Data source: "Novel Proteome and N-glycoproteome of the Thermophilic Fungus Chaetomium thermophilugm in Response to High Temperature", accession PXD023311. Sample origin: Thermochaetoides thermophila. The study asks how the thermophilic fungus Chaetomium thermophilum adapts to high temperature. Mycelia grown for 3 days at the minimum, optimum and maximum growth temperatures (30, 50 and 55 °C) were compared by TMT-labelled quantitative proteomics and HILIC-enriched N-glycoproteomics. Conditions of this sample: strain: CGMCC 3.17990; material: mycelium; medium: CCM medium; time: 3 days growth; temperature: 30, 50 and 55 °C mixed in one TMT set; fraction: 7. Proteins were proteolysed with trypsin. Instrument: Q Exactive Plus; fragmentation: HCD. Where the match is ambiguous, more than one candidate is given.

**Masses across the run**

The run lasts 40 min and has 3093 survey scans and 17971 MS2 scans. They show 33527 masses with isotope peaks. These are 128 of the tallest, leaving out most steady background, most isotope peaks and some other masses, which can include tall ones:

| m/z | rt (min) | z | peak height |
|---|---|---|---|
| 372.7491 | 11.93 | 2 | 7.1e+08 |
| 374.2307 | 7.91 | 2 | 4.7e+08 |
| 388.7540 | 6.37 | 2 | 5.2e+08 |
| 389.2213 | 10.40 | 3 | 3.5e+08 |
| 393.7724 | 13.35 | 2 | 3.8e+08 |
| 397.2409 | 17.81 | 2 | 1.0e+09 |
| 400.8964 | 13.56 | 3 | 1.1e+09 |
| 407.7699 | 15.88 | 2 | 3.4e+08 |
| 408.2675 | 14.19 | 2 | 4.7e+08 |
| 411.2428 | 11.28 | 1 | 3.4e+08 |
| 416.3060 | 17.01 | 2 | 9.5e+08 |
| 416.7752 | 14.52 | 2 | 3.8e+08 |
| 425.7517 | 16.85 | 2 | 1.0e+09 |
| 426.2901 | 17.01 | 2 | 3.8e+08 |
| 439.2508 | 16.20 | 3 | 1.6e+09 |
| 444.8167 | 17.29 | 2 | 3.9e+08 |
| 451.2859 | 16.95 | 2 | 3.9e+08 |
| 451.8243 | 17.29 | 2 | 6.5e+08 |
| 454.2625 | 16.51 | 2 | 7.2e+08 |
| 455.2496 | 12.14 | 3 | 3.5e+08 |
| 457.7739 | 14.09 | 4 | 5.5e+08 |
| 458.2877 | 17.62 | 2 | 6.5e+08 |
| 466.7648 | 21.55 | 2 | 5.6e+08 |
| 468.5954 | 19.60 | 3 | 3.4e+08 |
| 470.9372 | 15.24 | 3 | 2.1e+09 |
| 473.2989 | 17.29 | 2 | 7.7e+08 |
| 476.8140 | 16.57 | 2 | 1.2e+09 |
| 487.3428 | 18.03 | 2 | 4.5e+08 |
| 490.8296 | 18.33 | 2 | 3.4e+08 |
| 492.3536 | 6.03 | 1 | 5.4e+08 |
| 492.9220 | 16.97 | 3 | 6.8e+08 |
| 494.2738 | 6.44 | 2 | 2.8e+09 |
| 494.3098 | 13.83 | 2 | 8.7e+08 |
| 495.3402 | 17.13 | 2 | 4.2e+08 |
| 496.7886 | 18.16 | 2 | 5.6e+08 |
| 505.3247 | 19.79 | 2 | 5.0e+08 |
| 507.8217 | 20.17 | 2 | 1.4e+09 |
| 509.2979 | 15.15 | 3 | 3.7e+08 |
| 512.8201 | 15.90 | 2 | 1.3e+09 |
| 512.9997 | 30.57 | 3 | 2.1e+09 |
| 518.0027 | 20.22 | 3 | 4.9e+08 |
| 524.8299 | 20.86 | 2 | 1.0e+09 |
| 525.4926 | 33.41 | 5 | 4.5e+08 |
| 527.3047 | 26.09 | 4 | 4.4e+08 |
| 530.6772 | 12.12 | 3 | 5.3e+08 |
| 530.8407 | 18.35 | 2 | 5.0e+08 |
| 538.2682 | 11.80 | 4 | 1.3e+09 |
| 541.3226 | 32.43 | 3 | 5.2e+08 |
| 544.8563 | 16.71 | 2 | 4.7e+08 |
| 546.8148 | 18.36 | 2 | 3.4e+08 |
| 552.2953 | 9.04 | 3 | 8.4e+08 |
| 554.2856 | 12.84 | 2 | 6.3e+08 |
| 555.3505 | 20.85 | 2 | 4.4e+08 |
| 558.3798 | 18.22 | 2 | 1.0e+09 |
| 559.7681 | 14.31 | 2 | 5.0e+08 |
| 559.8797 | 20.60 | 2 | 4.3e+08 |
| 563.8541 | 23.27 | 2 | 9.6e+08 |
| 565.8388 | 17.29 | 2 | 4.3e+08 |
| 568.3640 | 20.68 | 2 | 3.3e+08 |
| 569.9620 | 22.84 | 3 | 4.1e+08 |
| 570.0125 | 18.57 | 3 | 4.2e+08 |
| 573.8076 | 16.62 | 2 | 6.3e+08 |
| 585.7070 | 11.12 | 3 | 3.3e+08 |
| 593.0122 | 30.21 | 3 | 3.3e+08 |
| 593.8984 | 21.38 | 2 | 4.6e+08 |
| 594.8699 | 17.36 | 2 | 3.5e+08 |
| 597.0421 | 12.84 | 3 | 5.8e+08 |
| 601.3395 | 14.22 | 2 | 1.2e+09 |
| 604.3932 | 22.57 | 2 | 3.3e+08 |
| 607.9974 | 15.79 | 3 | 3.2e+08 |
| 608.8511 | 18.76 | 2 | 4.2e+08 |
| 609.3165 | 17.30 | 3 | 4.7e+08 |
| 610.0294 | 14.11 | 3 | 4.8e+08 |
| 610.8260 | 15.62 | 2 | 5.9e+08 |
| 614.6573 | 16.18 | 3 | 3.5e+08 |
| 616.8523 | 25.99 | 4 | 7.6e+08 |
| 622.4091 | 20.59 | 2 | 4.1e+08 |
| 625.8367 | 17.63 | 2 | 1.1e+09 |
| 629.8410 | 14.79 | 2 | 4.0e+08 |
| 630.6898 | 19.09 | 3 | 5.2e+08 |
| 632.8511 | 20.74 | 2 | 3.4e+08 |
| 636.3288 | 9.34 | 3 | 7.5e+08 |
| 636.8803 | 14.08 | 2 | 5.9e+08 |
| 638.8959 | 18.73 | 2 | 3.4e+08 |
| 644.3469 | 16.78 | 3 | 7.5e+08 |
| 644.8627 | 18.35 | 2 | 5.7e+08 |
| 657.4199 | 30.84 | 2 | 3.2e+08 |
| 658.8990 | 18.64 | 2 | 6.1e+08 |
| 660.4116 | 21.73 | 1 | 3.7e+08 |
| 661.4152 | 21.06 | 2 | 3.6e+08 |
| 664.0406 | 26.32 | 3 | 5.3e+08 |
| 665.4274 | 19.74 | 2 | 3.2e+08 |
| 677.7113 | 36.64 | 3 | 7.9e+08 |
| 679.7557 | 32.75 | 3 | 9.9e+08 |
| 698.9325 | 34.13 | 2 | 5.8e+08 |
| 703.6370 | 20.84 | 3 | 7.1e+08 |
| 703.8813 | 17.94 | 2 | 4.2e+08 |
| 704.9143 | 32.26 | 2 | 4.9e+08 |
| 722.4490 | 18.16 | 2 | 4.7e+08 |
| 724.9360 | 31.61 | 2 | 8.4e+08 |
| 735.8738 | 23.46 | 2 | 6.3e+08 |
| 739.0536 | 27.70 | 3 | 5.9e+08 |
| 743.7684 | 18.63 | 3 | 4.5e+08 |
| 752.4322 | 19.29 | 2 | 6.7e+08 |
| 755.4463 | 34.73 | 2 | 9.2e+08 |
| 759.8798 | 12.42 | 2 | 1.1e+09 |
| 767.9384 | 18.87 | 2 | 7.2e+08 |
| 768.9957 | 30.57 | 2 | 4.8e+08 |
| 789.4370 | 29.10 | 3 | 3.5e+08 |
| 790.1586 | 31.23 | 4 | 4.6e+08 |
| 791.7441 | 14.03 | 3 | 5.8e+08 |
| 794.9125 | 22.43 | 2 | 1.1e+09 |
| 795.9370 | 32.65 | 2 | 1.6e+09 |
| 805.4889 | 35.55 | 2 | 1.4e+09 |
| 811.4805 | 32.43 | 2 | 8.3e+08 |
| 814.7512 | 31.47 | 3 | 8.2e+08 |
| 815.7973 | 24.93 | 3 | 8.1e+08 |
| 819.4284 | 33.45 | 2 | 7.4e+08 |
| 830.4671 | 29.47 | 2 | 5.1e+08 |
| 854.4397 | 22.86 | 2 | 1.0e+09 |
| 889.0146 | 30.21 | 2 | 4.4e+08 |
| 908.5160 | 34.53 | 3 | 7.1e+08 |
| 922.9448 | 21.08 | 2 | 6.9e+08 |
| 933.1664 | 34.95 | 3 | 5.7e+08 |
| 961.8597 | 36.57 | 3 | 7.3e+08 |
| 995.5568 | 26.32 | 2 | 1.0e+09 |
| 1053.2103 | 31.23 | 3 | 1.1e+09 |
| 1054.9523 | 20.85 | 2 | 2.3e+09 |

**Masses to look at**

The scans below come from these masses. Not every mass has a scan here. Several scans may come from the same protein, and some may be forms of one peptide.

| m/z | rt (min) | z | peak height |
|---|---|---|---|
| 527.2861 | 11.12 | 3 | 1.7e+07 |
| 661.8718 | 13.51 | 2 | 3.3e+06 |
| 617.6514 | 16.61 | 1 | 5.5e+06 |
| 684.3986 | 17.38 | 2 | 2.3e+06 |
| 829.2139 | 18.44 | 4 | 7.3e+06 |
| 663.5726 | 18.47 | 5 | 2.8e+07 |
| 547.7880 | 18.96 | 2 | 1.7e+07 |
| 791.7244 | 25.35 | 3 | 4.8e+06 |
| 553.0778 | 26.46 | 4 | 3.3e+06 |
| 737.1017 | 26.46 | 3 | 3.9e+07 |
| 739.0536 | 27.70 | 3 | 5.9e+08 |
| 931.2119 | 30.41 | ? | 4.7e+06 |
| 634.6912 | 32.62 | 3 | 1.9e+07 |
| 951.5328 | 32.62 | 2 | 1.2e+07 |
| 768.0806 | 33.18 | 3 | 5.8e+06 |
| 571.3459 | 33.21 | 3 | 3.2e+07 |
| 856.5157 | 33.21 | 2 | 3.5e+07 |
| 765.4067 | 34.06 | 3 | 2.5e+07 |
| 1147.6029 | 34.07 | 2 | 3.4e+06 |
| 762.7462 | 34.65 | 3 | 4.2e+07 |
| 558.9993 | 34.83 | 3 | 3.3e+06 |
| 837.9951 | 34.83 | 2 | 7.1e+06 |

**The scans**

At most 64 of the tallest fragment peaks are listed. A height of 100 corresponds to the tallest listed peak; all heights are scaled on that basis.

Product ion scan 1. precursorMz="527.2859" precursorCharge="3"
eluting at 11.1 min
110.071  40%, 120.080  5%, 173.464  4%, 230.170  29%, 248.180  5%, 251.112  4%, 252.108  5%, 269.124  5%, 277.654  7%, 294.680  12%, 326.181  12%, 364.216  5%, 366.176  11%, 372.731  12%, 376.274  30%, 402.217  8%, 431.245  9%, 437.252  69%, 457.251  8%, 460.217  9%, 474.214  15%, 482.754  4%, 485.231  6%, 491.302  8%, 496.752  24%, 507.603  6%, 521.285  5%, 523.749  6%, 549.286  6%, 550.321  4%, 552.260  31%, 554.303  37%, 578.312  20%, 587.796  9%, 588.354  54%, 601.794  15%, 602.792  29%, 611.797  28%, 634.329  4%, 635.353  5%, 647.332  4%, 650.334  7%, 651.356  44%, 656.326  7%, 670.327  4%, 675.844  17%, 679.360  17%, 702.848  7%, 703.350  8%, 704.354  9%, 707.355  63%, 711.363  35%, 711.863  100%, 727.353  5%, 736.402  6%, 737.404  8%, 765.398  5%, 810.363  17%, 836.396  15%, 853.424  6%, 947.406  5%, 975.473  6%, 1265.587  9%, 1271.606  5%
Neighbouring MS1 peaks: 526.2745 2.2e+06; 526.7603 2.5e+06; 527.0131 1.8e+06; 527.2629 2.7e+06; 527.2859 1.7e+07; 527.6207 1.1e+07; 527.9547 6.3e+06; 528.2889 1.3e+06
Top candidate: (+229.16)-GGSFEERPDK(+229.16)
How sure: 0.99
From: ADP-ribosylation factor GTPase-activating protein (CTHT_0054320, G0SBP6, Chaetomium thermophilum)
Marked peaks:
  437.252 y5++
  707.355 b5
  588.354 y3
  376.274 y1
  602.792 b9++
  230.170 intact tag
  496.752 b7++
  578.312 b4
  679.360 a5
  836.396 b6
  294.680 y3++
  372.731 y4++
  431.245 b3
  491.302 y2
  975.473 b7-NH3
  120.080 imm F
  521.285 precursor-H2O+++
  364.216 y4-NH3++
  550.321 a4
  647.332 y9++

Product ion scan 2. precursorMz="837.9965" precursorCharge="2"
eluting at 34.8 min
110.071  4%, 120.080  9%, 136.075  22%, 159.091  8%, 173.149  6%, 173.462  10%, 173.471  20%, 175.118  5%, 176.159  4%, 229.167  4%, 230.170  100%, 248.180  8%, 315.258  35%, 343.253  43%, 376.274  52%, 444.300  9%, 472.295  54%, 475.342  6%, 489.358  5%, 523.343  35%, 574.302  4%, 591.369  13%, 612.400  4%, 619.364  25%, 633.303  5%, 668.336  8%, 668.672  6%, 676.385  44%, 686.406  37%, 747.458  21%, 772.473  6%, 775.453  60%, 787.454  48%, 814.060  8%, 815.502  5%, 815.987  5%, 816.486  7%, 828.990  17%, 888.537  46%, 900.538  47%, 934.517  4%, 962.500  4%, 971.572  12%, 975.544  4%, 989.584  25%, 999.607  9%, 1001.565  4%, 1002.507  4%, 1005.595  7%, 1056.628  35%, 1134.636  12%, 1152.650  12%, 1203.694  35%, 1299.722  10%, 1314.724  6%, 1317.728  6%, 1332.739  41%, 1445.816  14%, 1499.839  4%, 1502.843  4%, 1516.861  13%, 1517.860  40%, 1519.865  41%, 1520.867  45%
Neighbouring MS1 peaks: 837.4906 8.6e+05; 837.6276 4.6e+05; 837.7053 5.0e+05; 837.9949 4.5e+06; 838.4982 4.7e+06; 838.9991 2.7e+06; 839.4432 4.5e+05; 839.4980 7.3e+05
Top candidate: (+229.16)-IEFGVLTYFK(+229.16)
How sure: 0.99
From: Valine--tRNA ligase, mitochondrial (CTHT_0011860, G0S102, Chaetomium thermophilum)
Marked peaks:
  230.170 intact tag
  775.453 b5
  472.295 b2
  376.274 y1
  787.454 y4
  900.538 y5
  888.537 b6
  676.385 b4
  343.253 b1
  1332.739 y9
  686.406 y3
  1056.628 y7
  1203.694 y8
  315.258 a1
  523.343 y2
  619.364 b3
  989.584 b7
  136.075 imm Y
  747.458 a5
  828.990 precursor-H2O++
  591.369 a3
  1134.636 b8-H2O
  971.572 b7-H2O
  1152.650 b8
  1299.722 b9
  999.607 y6
  120.080 imm F
  444.300 a2
  1314.724 y9-H2O

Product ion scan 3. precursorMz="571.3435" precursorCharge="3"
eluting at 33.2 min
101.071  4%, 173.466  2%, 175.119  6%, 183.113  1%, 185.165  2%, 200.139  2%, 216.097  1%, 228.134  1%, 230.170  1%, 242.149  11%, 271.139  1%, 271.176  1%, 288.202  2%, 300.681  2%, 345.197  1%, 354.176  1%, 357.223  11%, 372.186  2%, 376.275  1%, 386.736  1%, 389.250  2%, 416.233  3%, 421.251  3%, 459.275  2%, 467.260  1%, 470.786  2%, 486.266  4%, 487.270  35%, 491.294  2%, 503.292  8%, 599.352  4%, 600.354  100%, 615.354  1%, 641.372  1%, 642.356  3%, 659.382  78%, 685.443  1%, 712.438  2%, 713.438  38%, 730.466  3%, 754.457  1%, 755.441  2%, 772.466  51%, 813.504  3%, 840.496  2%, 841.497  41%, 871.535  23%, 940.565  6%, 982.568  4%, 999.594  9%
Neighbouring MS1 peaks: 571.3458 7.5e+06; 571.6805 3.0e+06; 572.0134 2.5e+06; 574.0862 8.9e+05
Top candidate: (+229.16)-DAAILQVLGVNTIR
How sure: 0.99
From: 1,3-beta-glucanosyltransferase (CTHT_0015980, G0S249, Chaetomium thermophilum)
Marked peaks:
  600.354 b4
  659.382 y6
  772.466 y7
  841.497 b6
  713.438 b5
  487.270 b3
  871.535 y8
  242.149 internal-LQ
  999.594 y9
  503.292 y4
  940.565 b7
  175.119 y1
  982.568 y9-NH3
  101.071 imm Q
  486.266 y4-NH3
  416.233 b2
  813.504 a6
  642.356 y6-NH3
  389.250 y3
  459.275 a3
  200.139 internal-QV-CO
  288.202 y2
  755.441 y7-NH3
  491.294 y9-H2O++
  372.186 internal-GVNT
  641.372 y6-H2O
  685.443 a5
  271.176 y2-NH3
  228.134 internal-QV
  345.197 b1
  216.097 internal-NT
  230.170 intact tag
  754.457 y7-H2O
  386.736 y7++
  271.139 internal-GVN

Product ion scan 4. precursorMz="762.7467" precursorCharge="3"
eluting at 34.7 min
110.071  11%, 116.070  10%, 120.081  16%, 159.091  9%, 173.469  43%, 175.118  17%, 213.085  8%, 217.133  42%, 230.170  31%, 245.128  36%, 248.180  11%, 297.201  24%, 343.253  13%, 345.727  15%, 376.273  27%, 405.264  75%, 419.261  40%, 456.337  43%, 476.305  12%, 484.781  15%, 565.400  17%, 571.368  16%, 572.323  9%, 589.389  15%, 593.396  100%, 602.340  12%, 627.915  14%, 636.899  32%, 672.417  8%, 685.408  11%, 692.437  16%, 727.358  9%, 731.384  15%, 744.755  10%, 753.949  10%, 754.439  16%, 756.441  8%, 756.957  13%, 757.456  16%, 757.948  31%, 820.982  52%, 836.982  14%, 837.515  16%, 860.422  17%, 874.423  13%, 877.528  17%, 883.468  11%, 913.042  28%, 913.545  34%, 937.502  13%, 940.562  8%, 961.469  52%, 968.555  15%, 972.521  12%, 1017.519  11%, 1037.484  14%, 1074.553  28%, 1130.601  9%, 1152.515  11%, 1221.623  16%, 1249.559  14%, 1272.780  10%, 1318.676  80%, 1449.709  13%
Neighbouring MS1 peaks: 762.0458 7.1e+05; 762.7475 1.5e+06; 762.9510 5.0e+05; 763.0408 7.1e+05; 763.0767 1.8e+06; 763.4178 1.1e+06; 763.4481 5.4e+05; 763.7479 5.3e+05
Top candidate: (+229.16)-LLHPFMPFITEELWQR
How sure: 0.99
From: Valine--tRNA ligase, mitochondrial (CTHT_0011860, G0S102, Chaetomium thermophilum)
Marked peaks:
  593.396 b3
  1318.676 y10
  961.469 y7
  456.337 b2
  419.261 b5++
  245.128 y3++
  230.170 intact tag
  1074.553 y8
  297.201 b3++
  860.422 y6
  175.118 y1
  565.400 a3
  1221.623 y9
  837.515 b5
  120.081 imm F
  731.384 y5
  345.727 b4++
  484.781 b6++
  968.555 b6
  343.253 b1
  1449.709 y11
  602.340 y4
  110.071 imm H
  159.091 imm W
  940.562 a6

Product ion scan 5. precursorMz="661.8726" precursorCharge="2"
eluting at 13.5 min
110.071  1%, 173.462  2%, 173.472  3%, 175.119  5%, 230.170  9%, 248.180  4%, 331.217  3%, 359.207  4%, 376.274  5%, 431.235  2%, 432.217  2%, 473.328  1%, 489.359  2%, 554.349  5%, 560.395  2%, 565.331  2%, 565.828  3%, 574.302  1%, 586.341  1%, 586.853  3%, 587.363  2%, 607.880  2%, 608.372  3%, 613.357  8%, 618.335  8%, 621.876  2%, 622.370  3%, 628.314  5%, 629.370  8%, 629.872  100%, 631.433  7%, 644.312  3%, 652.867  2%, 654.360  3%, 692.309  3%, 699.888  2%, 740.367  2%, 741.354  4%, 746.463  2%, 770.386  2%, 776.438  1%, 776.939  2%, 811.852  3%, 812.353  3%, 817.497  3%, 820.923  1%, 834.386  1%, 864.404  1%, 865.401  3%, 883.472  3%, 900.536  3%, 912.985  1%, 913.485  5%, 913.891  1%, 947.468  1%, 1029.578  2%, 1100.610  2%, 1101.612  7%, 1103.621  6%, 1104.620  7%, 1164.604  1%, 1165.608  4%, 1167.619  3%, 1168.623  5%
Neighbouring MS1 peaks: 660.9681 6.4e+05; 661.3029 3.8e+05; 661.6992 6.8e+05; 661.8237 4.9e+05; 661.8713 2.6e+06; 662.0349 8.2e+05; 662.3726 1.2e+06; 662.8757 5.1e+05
Top candidate: (+229.16)-EM(+15.99)ADAALK(+229.16)
How sure: 0.90
From: Valine--tRNA ligase, mitochondrial (CTHT_0011860, G0S102, Chaetomium thermophilum)
Marked peaks:
  629.872 precursor-CH4SO++
  230.170 intact tag
  631.433 y4
  376.274 y1
  628.314 b4-CH4SO
  900.536 y7-CH4SO
  692.309 b4
  817.497 y6
  331.217 a1
  883.472 b7-CH4SO
  489.359 y2
  770.386 b6-CH4SO
  560.395 y3
  652.867 precursor-H2O++
  746.463 y5
  834.386 b6
  947.468 b7

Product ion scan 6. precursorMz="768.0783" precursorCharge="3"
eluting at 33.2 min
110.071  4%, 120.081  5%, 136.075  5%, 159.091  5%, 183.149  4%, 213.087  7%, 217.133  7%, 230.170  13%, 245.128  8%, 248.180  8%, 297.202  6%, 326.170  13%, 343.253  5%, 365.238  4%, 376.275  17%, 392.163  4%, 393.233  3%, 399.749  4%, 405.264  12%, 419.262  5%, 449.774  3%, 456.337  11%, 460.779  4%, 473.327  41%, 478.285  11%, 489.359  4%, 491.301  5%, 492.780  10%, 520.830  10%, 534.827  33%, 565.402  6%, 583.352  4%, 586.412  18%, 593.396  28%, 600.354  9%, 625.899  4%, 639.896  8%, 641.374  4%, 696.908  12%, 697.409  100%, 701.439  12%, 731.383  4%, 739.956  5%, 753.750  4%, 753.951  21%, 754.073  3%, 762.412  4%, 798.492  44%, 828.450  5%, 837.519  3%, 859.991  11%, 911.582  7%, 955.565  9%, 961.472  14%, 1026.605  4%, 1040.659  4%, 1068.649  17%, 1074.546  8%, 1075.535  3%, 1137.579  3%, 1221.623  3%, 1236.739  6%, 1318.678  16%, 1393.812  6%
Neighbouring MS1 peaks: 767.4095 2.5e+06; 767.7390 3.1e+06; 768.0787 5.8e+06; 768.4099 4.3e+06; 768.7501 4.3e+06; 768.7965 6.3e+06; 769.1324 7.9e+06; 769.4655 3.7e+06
Relative to scan 4, this peptide measures about 15.99 Da heavier. Recurring here: scan 4's b3++, b5, b5++, y5, y7, y8, y9 and y10. Shifted by that mass, divided by the ion's charge: scan 4's b6++ to 492.780.
Top candidate: (+229.16)-LLHPFM(+15.99)PFITEELWQR
How sure: 0.99
From: Valine--tRNA ligase, mitochondrial (CTHT_0011860, G0S102, Chaetomium thermophilum)
Marked peaks:
  593.396 b3
  1318.678 y10
  961.472 y7
  230.170 intact tag
  456.337 b2
  492.780 b6++
  1074.546 y8
  297.202 b3++
  565.402 a3
  120.081 imm F
  159.091 imm W
  419.262 b5++
  343.253 b1
  392.163 internal-PFM(+15.99)
  731.383 y5
  110.071 imm H
  837.519 b5
  1221.623 y9

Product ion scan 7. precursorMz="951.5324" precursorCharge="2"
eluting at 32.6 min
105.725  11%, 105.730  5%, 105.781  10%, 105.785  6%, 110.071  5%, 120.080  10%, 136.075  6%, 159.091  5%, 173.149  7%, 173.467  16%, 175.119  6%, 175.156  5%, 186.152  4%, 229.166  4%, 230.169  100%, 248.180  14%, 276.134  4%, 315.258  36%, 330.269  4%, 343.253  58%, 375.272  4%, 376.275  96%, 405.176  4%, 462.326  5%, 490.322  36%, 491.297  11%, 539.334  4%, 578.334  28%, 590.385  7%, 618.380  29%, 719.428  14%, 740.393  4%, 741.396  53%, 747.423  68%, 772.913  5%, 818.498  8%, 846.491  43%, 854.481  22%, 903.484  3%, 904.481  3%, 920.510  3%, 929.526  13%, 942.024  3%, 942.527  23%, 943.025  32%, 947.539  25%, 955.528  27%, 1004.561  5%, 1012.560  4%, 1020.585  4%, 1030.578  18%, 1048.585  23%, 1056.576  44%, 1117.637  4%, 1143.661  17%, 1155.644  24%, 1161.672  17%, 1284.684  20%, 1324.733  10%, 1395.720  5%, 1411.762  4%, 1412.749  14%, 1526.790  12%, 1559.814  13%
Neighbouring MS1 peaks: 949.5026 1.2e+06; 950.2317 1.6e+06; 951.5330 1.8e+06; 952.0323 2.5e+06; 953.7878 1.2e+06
Top candidate: (+229.16)-IFQEVTTIYSDK(+229.16)
How sure: 0.99
From: 1,3-beta-glucanosyltransferase (CTHT_0015980, G0S249, Chaetomium thermophilum)
Marked peaks:
  230.169 intact tag
  376.275 y1
  747.423 b4
  343.253 b1
  741.396 y4
  1056.576 y7
  846.491 b5
  490.322 b2
  315.258 a1
  943.025 precursor-NH3++
  618.380 b3
  578.334 y3
  955.528 y6
  947.539 b6
  1155.644 y8
  942.527 precursor-H2O++
  1048.585 b7
  854.481 y5
  1284.684 y9
  1030.578 b7-H2O
  1143.661 b8-H2O
  1161.672 b8
  1412.749 y10
  719.428 a4
  1559.814 y11
  929.526 b6-H2O
  1526.790 b11
  491.297 y2
  120.080 imm F
  1324.733 b9
  818.498 a5
  590.385 a3
  136.075 imm Y
  1395.720 y10-NH3
  462.326 a2
  276.134 internal-FQ
  1411.762 b10
  405.176 internal-FQE
  1020.585 a7

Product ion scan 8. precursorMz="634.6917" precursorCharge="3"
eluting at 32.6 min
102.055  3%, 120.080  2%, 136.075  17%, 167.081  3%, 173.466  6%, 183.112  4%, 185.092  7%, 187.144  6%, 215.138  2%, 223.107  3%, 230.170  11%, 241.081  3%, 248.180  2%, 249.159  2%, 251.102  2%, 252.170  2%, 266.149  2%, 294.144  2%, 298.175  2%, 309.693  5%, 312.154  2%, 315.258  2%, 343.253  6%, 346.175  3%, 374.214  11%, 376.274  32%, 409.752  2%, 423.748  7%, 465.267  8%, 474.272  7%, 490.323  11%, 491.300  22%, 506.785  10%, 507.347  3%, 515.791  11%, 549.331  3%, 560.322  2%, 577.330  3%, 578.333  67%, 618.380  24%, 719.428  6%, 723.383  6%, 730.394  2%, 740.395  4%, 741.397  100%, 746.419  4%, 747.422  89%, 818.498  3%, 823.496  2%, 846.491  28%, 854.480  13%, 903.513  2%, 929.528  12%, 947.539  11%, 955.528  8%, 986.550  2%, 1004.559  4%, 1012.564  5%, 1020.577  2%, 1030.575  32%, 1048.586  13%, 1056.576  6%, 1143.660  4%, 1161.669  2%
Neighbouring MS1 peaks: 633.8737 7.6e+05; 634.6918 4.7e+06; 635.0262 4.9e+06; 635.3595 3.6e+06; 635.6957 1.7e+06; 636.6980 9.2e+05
The same neutral mass as scan 7, in a different charge state and at about the same time. The peaks in common include that scan's b8, y1, y2, y3, y4, y5, y6 and y7.
Top candidate: (+229.16)-IFQEVTTIYSDK(+229.16)
How sure: 0.99
From: 1,3-beta-glucanosyltransferase (CTHT_0015980, G0S249, Chaetomium thermophilum)
Marked peaks:
  741.397 y4
  747.422 b4
  578.333 y3
  376.274 y1
  1030.575 b7-H2O
  846.491 b5
  618.380 b3
  491.300 y2
  136.075 imm Y
  854.480 y5
  1048.586 b7
  929.528 b6-H2O
  230.170 intact tag
  490.323 b2
  947.539 b6
  955.528 y6
  474.272 y2-NH3
  343.253 b1
  1056.576 y7
  187.144 internal-TI-CO
  719.428 a4
  723.383 y4-H2O
  1143.660 b8-H2O
  818.498 a5
  102.055 imm E
  223.107 internal-YS-CO
  120.080 imm F
  730.394 b4-NH3
  251.102 internal-YS
  1161.669 b8
  560.322 y3-H2O
  315.258 a1
  215.138 internal-TI

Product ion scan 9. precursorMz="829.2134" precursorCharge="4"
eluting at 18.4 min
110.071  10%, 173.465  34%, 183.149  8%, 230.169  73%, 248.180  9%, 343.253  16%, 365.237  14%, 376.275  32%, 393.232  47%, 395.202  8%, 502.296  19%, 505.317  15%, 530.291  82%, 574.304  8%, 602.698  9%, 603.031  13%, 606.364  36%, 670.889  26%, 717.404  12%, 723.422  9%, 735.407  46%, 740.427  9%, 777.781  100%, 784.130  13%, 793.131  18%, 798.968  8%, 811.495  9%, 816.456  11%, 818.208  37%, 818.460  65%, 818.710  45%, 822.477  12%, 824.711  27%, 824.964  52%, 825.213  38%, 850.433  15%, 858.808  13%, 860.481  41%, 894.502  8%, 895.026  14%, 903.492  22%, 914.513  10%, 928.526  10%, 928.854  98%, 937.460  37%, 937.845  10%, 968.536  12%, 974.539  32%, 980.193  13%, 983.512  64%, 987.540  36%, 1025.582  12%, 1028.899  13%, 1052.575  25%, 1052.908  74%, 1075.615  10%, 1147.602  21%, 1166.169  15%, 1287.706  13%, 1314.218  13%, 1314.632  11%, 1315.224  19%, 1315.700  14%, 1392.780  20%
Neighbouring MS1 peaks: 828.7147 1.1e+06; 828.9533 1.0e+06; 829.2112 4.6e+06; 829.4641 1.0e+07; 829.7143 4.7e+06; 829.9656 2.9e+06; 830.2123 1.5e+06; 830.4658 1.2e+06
Top candidate: (+229.16)-YHPIGADK(+229.16)PVIRPYTPISDETEK(+229.16)
How sure: 0.99
From: NADH-cytochrome b5 reductase (CTHT_0060350, G0SF05, Chaetomium thermophilum)
Marked peaks:
  777.781 y16+++
  928.854 y21+++
  530.291 b2
  230.169 intact tag
  983.512 b7
  824.964 precursor-NH3++++
  393.232 b1
  735.407 y4
  860.481 b19+++
  825.213 precursor-NH3++++ iso1
  937.460 y6
  606.364 y3
  987.540 y15++
  974.539 y22+++
  376.275 y1
  824.711 precursor-H2O++++
  670.889 b8++
  903.492 b20+++
  1147.602 y8
  1392.780 y21++
  502.296 a2
  793.131 b17+++
  505.317 y2
  1166.169 y16++
  850.433 y5
  365.237 a1
  895.026 b12-NH3++
  1287.706 y19++
  858.808 y19+++
  980.193 b22+++
  603.031 b12+++ iso1
  1075.615 b15-NH3++
  110.071 imm H
  740.427 b4
  602.698 b12+++
  574.304 y8++

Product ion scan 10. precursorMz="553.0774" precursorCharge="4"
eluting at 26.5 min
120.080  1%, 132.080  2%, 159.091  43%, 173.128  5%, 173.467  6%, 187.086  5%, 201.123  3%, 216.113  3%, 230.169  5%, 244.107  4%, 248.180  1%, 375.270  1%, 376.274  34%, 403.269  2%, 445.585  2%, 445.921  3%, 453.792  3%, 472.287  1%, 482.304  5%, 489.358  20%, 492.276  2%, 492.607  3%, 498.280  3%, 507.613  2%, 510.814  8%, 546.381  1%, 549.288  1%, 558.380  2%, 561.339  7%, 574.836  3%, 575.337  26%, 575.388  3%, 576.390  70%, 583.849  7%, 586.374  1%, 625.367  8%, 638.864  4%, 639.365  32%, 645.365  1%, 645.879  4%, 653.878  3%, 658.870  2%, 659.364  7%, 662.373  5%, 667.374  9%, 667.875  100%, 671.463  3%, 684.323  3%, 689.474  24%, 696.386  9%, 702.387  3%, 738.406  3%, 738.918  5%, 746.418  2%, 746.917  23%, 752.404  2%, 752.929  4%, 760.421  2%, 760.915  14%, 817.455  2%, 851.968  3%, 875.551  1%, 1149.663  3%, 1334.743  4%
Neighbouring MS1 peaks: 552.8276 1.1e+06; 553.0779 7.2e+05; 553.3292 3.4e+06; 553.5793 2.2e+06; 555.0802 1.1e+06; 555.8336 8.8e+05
Top candidate: (+229.16)-K(+229.16)AFTGGEQGWLSLK(+229.16)
How sure: 0.99
From: NADH-cytochrome b5 reductase (CTHT_0060350, G0SF05, Chaetomium thermophilum)
Marked peaks:
  667.875 b9++
  576.390 y3
  159.091 imm W
  376.274 y1
  639.365 b8++
  575.337 b7++
  689.474 y4
  489.358 y2
  760.915 b10++
  510.814 b6++
  659.364 b9-NH3++
  173.128 internal-LS-CO
  230.169 intact tag
  482.304 b5++
  244.107 internal-GW
  1334.743 b9
  851.968 b12-H2O++
  201.123 internal-LS
  671.463 y4-H2O
  1149.663 b7
  216.113 internal-GW-CO
  453.792 b4++
  658.870 b9-H2O++
  558.380 y3-H2O
  403.269 b3++
  817.455 b11++
  752.404 b10-NH3++
  120.080 imm F
  875.551 y5

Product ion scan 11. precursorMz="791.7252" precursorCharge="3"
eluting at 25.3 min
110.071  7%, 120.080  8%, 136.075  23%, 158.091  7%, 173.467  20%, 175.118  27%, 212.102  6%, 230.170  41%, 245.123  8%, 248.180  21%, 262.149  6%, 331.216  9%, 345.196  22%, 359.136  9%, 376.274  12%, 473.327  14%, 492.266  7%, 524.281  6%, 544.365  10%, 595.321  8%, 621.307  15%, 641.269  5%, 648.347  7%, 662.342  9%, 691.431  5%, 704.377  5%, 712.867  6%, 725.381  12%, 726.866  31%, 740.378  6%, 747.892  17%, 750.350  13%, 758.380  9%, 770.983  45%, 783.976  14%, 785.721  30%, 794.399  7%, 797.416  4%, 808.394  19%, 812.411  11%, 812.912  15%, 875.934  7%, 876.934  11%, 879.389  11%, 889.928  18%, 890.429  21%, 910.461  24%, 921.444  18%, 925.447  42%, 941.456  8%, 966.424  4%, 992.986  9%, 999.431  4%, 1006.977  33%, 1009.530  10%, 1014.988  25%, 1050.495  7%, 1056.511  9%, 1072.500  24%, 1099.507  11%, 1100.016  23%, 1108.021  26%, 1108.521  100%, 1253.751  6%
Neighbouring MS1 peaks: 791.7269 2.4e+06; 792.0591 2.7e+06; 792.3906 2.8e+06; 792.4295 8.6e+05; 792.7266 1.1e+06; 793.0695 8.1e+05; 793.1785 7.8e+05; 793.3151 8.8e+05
Top candidate: (+229.16)-DFEEESK(+229.16)EYYAYVSR
How sure: 0.99
From: ADP-ribosylation factor GTPase-activating protein (CTHT_0054320, G0SBP6, Chaetomium thermophilum)
Marked peaks:
  925.447 b11++
  230.170 intact tag
  1006.977 b12++
  726.866 b8++
  785.721 precursor-H2O+++
  175.118 y1
  1014.988 y14++
  136.075 imm Y
  345.196 b1
  890.429 b10++ iso1
  808.394 b9++
  921.444 y7
  889.928 b10++
  747.892 y10++
  812.912 y11++ iso1
  621.307 b3
  750.350 b4
  812.411 y11++
  879.389 b5
  876.934 y12++
  662.342 b7++
  758.380 y6
  1056.511 b13++
  120.080 imm F
  941.456 y13++
  245.123 y2-NH3
  595.321 y5
  492.266 b2
  1050.495 y8
  158.091 y1-NH3
  740.378 y6-H2O
  524.281 y4
  262.149 y2
  704.377 y9++
  966.424 b6

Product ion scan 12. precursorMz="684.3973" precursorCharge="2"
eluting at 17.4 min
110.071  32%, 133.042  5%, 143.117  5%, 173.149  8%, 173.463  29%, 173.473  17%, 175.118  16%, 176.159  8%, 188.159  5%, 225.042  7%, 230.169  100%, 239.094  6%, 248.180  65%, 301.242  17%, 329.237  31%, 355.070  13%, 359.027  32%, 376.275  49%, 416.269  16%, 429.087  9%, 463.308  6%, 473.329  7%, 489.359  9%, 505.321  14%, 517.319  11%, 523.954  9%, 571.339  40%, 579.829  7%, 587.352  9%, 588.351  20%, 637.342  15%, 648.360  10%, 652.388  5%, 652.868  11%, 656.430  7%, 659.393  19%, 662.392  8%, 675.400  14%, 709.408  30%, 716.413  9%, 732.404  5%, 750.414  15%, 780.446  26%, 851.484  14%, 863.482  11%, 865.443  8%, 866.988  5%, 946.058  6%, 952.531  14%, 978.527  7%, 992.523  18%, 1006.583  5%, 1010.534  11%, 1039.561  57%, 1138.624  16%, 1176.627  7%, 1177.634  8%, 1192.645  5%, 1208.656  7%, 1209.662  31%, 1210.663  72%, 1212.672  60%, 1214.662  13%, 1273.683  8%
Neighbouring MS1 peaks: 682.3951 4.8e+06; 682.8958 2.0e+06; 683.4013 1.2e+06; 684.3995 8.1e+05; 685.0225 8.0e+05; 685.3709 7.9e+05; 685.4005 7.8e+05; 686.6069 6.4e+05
Top candidate: (+229.16)-VSTAAGFEK(+229.16)
How sure: 0.99
From: Valine--tRNA ligase, mitochondrial (CTHT_0011860, G0S102, Chaetomium thermophilum)
Marked peaks:
  230.169 intact tag
  1039.561 y8
  376.275 y1
  329.237 b1
  709.408 y4
  780.446 y5
  588.351 b4
  659.393 b5
  992.523 b8
  301.242 a1
  416.269 b2
  505.321 y2
  675.400 precursor-H2O++
  952.531 y7
  851.484 y6
  863.482 b7
  517.319 b3
  716.413 b6
  652.388 y3

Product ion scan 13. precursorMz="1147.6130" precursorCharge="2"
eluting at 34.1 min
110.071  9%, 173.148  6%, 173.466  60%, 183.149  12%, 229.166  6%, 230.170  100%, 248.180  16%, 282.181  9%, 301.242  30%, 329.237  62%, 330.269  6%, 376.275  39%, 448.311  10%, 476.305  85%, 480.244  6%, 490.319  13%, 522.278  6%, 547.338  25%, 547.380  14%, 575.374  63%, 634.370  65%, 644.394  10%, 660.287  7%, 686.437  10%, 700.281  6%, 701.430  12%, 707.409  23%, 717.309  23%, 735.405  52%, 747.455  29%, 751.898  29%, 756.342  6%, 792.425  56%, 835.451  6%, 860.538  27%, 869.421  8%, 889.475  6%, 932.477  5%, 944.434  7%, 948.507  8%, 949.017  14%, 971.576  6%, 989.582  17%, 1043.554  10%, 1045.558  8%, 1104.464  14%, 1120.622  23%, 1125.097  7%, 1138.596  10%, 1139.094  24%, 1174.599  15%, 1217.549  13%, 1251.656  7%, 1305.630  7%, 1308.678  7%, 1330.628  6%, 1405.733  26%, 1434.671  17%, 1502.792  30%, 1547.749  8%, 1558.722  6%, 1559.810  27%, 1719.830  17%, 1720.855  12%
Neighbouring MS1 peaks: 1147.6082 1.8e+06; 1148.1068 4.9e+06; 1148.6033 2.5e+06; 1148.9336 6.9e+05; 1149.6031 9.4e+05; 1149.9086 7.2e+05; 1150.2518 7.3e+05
Top candidate: (+229.16)-VFVC(+57.02)GPPGMMELISGNK(+229.16)
How sure: 0.90
From: NADH-cytochrome b5 reductase (CTHT_0060350, G0SF05, Chaetomium thermophilum)
Marked peaks:
  230.170 intact tag
  476.305 b2
  634.370 y4
  575.374 b3
  329.237 b1
  792.425 b5
  735.405 b4
  376.275 y1
  301.242 a1
  1502.792 y12
  751.898 y12++
  747.455 y5
  860.538 y6
  1559.810 y13
  1405.733 y11
  547.338 y3
  1139.094 precursor-NH3++
  1120.622 y8
  707.409 a4
  989.582 y7
  1434.671 b11
  1719.830 y14
  1174.599 b9
  547.380 a3
  490.319 y2
  1138.596 precursor-H2O++
  1043.554 b8
  448.311 a2
  1547.749 b12
  1251.656 y9
  1308.678 y10
  1305.630 b10
  971.576 y7-H2O
  889.475 b6

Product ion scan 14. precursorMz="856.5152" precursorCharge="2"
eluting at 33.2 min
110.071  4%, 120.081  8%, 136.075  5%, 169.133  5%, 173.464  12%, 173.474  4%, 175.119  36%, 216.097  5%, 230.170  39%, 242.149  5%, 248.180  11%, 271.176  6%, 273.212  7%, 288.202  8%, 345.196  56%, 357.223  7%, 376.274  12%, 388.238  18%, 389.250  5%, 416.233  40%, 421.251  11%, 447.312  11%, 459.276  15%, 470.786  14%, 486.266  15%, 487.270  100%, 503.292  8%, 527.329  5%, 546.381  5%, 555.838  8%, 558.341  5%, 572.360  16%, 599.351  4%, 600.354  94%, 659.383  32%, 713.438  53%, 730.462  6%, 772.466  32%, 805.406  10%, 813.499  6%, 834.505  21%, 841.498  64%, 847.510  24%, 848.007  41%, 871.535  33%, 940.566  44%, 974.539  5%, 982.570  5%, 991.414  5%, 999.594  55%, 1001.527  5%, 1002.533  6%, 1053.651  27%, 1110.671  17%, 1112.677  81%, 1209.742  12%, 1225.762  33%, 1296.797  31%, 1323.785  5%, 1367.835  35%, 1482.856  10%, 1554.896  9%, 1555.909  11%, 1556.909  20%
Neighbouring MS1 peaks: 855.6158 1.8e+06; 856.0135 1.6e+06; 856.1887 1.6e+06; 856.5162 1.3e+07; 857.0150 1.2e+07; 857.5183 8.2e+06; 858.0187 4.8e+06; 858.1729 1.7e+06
The same neutral mass as scan 3, at another charge and at about the same time. Recurring here: that scan's y1, y2, y3, y4, y6, y7, y8 and y9.
Top candidate: (+229.16)-DAAILQVLGVNTIR
How sure: 0.99
From: 1,3-beta-glucanosyltransferase (CTHT_0015980, G0S249, Chaetomium thermophilum)
Marked peaks:
  487.270 b3
  600.354 b4
  1112.677 y10
  841.498 b6
  345.196 b1
  999.594 y9
  713.438 b5
  940.566 b7
  848.007 precursor-NH3++
  416.233 b2
  230.170 intact tag
  175.119 y1
  1367.835 y13
  871.535 y8
  1225.762 y11
  659.383 y6
  772.466 y7
  1296.797 y12
  1053.651 b8
  847.510 precursor-H2O++
  388.238 a2
  1110.671 b9
  572.360 a4
  486.266 y4-NH3
  459.276 a3
  1209.742 b10
  503.292 y4
  288.202 y2
  813.499 a6
  271.176 y2-NH3
  389.250 y3
  1323.785 b11
  242.149 internal-LQ
  982.570 y9-NH3
  216.097 internal-NT

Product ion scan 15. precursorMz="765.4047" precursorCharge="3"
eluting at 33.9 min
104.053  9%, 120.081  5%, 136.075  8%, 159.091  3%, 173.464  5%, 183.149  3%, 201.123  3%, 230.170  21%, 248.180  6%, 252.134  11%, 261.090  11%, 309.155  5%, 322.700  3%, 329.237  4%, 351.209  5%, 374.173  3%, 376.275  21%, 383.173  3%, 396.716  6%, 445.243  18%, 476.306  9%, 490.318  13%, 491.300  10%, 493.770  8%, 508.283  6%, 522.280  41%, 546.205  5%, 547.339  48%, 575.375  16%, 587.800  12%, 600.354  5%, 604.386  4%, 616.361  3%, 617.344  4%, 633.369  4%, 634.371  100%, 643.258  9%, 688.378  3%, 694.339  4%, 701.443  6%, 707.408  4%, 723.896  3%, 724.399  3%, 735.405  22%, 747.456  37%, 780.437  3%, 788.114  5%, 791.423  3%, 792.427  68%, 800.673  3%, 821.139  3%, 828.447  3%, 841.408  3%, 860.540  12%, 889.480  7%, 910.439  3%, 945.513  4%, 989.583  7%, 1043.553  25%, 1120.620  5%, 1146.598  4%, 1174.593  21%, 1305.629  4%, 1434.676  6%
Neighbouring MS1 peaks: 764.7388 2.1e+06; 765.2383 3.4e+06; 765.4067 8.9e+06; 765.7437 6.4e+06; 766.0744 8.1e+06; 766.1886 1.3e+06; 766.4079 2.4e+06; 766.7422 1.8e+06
The same neutral mass as scan 13, in a different charge state and at about the same time. Shared peaks include scan 13's y1, y2, y3, y4, y5, y6, y7 and y8.
Top candidate: (+229.16)-VFVC(+57.02)GPPGMMELISGNK(+229.16)
How sure: 0.99
From: NADH-cytochrome b5 reductase (CTHT_0060350, G0SF05, Chaetomium thermophilum)
Marked peaks:
  634.371 y4
  792.427 b5
  547.339 y3
  747.456 y5
  1043.553 b8
  735.405 b4
  1174.593 b9
  230.170 intact tag
  376.275 y1
  575.375 b3
  490.318 y2
  860.540 y6
  252.134 internal-GPP
  261.090 internal-ME
  104.053 imm M
  643.258 internal-PPGMME
  476.306 b2
  989.583 y7
  889.480 b6
  1434.676 b11
  309.155 internal-GPPG
  1120.620 y8
  120.081 imm F
  546.205 internal-PGMME
  329.237 b1
  617.344 y4-NH3
  1146.598 a9
  707.408 a4
  1305.629 b10
  374.173 internal-MEL
  616.361 y4-H2O
  201.123 internal-IS
  383.173 internal-PPGM

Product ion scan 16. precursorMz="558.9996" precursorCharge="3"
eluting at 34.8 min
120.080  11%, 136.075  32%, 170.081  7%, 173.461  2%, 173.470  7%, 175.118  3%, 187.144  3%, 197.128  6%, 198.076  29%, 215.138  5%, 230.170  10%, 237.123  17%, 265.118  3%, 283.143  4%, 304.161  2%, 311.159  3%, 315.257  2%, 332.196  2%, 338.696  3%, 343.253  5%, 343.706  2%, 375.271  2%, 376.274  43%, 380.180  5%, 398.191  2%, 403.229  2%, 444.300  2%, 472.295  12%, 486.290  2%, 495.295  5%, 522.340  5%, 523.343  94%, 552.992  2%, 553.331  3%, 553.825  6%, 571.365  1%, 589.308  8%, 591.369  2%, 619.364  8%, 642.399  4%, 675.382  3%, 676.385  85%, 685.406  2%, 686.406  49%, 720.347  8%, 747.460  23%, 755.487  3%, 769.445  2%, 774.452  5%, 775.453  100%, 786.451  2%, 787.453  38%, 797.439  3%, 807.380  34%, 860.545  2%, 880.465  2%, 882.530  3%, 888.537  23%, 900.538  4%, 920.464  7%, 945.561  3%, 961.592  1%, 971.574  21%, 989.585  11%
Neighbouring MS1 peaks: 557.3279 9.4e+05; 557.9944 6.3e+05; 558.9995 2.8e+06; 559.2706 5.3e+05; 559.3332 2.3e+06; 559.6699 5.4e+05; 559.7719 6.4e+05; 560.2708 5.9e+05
Same neutral mass as scan 2, at another charge and at about the same time. The peaks in common include scan 2's b5, b6, b7, y1, y2, y3, y4 and y5.
Top candidate: (+229.16)-IEFGVLTYFK(+229.16)
How sure: 0.99
From: Valine--tRNA ligase, mitochondrial (CTHT_0011860, G0S102, Chaetomium thermophilum)
Marked peaks:
  775.453 b5
  523.343 y2
  676.385 b4
  686.406 y3
  376.274 y1
  787.453 y4
  136.075 imm Y
  888.537 b6
  747.460 a5
  971.574 b7-H2O
  237.123 internal-TY-CO
  472.295 b2
  989.585 b7
  120.080 imm F
  230.170 intact tag
  619.364 b3
  197.128 internal-LT-H2O
  343.253 b1
  215.138 internal-LT
  900.538 y5
  882.530 y5-H2O
  265.118 internal-TY
  553.331 precursor-H2O+++ iso1
  187.144 internal-LT-CO
  769.445 y4-H2O
  315.257 a1
  860.545 a6
  552.992 precursor-H2O+++
  591.369 a3
  444.300 a2
  343.706 y3++
  961.592 a7

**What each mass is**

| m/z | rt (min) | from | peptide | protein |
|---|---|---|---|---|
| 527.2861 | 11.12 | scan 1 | (+229.16)-GGSFEERPDK(+229.16) | ADP-ribosylation factor GTPase-activating protein (G0SBP6) |
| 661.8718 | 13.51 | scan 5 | (+229.16)-EM(+15.99)ADAALK(+229.16) | Valine--tRNA ligase, mitochondrial (G0S102) |
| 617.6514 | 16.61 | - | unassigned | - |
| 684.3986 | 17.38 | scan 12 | (+229.16)-VSTAAGFEK(+229.16) | Valine--tRNA ligase, mitochondrial (G0S102) |
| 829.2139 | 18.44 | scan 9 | (+229.16)-YHPIGADK(+229.16)PVIRPYTPISDETEK(+229.16) | NADH-cytochrome b5 reductase (G0SF05) |
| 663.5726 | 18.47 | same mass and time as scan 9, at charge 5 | (+229.16)-YHPIGADK(+229.16)PVIRPYTPISDETEK(+229.16) | NADH-cytochrome b5 reductase (G0SF05) |
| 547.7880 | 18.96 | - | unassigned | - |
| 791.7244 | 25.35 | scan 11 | (+229.16)-DFEEESK(+229.16)EYYAYVSR | ADP-ribosylation factor GTPase-activating protein (G0SBP6) |
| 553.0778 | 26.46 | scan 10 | (+229.16)-K(+229.16)AFTGGEQGWLSLK(+229.16) | NADH-cytochrome b5 reductase (G0SF05) |
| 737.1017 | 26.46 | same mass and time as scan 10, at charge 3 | (+229.16)-K(+229.16)AFTGGEQGWLSLK(+229.16) | NADH-cytochrome b5 reductase (G0SF05) |
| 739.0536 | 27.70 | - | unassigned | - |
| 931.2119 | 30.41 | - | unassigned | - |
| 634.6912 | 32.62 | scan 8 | (+229.16)-IFQEVTTIYSDK(+229.16) | 1,3-beta-glucanosyltransferase (G0S249) |
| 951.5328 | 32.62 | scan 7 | (+229.16)-IFQEVTTIYSDK(+229.16) | 1,3-beta-glucanosyltransferase (G0S249) |
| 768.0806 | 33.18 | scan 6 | (+229.16)-LLHPFM(+15.99)PFITEELWQR | Valine--tRNA ligase, mitochondrial (G0S102) |
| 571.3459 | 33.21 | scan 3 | (+229.16)-DAAILQVLGVNTIR | 1,3-beta-glucanosyltransferase (G0S249) |
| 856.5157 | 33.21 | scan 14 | (+229.16)-DAAILQVLGVNTIR | 1,3-beta-glucanosyltransferase (G0S249) |
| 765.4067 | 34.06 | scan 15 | (+229.16)-VFVC(+57.02)GPPGMMELISGNK(+229.16) | NADH-cytochrome b5 reductase (G0SF05) |
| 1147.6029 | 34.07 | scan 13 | (+229.16)-VFVC(+57.02)GPPGMMELISGNK(+229.16) | NADH-cytochrome b5 reductase (G0SF05) |
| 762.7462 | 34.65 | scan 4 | (+229.16)-LLHPFMPFITEELWQR | Valine--tRNA ligase, mitochondrial (G0S102) |
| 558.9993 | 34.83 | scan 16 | (+229.16)-IEFGVLTYFK(+229.16) | Valine--tRNA ligase, mitochondrial (G0S102) |
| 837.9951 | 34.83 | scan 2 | (+229.16)-IEFGVLTYFK(+229.16) | Valine--tRNA ligase, mitochondrial (G0S102) |

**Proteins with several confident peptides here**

- Scans 1 and 11: 2 peptides of ADP-ribosylation factor GTPase-activating protein (CTHT_0054320, G0SBP6, Chaetomium thermophilum). These scans cover residues 356-370 and 736-745 of its 1058 residues.
- Scans 2, 4, 5, 6, 12 and 16: 4 peptides of Valine--tRNA ligase, mitochondrial (CTHT_0011860, G0S102, Chaetomium thermophilum). These scans cover residues 280-289, 453-460, 823-838 and 900-908 of its 1037 residues.
- Scans 3, 7, 8 and 14: 2 peptides of 1,3-beta-glucanosyltransferase (CTHT_0015980, G0S249, Chaetomium thermophilum). These scans cover residues 70-83 and 275-286 of its 482 residues.
- Scans 9, 10, 13 and 15: 3 peptides of NADH-cytochrome b5 reductase (CTHT_0060350, G0SF05, Chaetomium thermophilum). These scans cover residues 91-104, 141-163 and 307-323 of its 349 residues.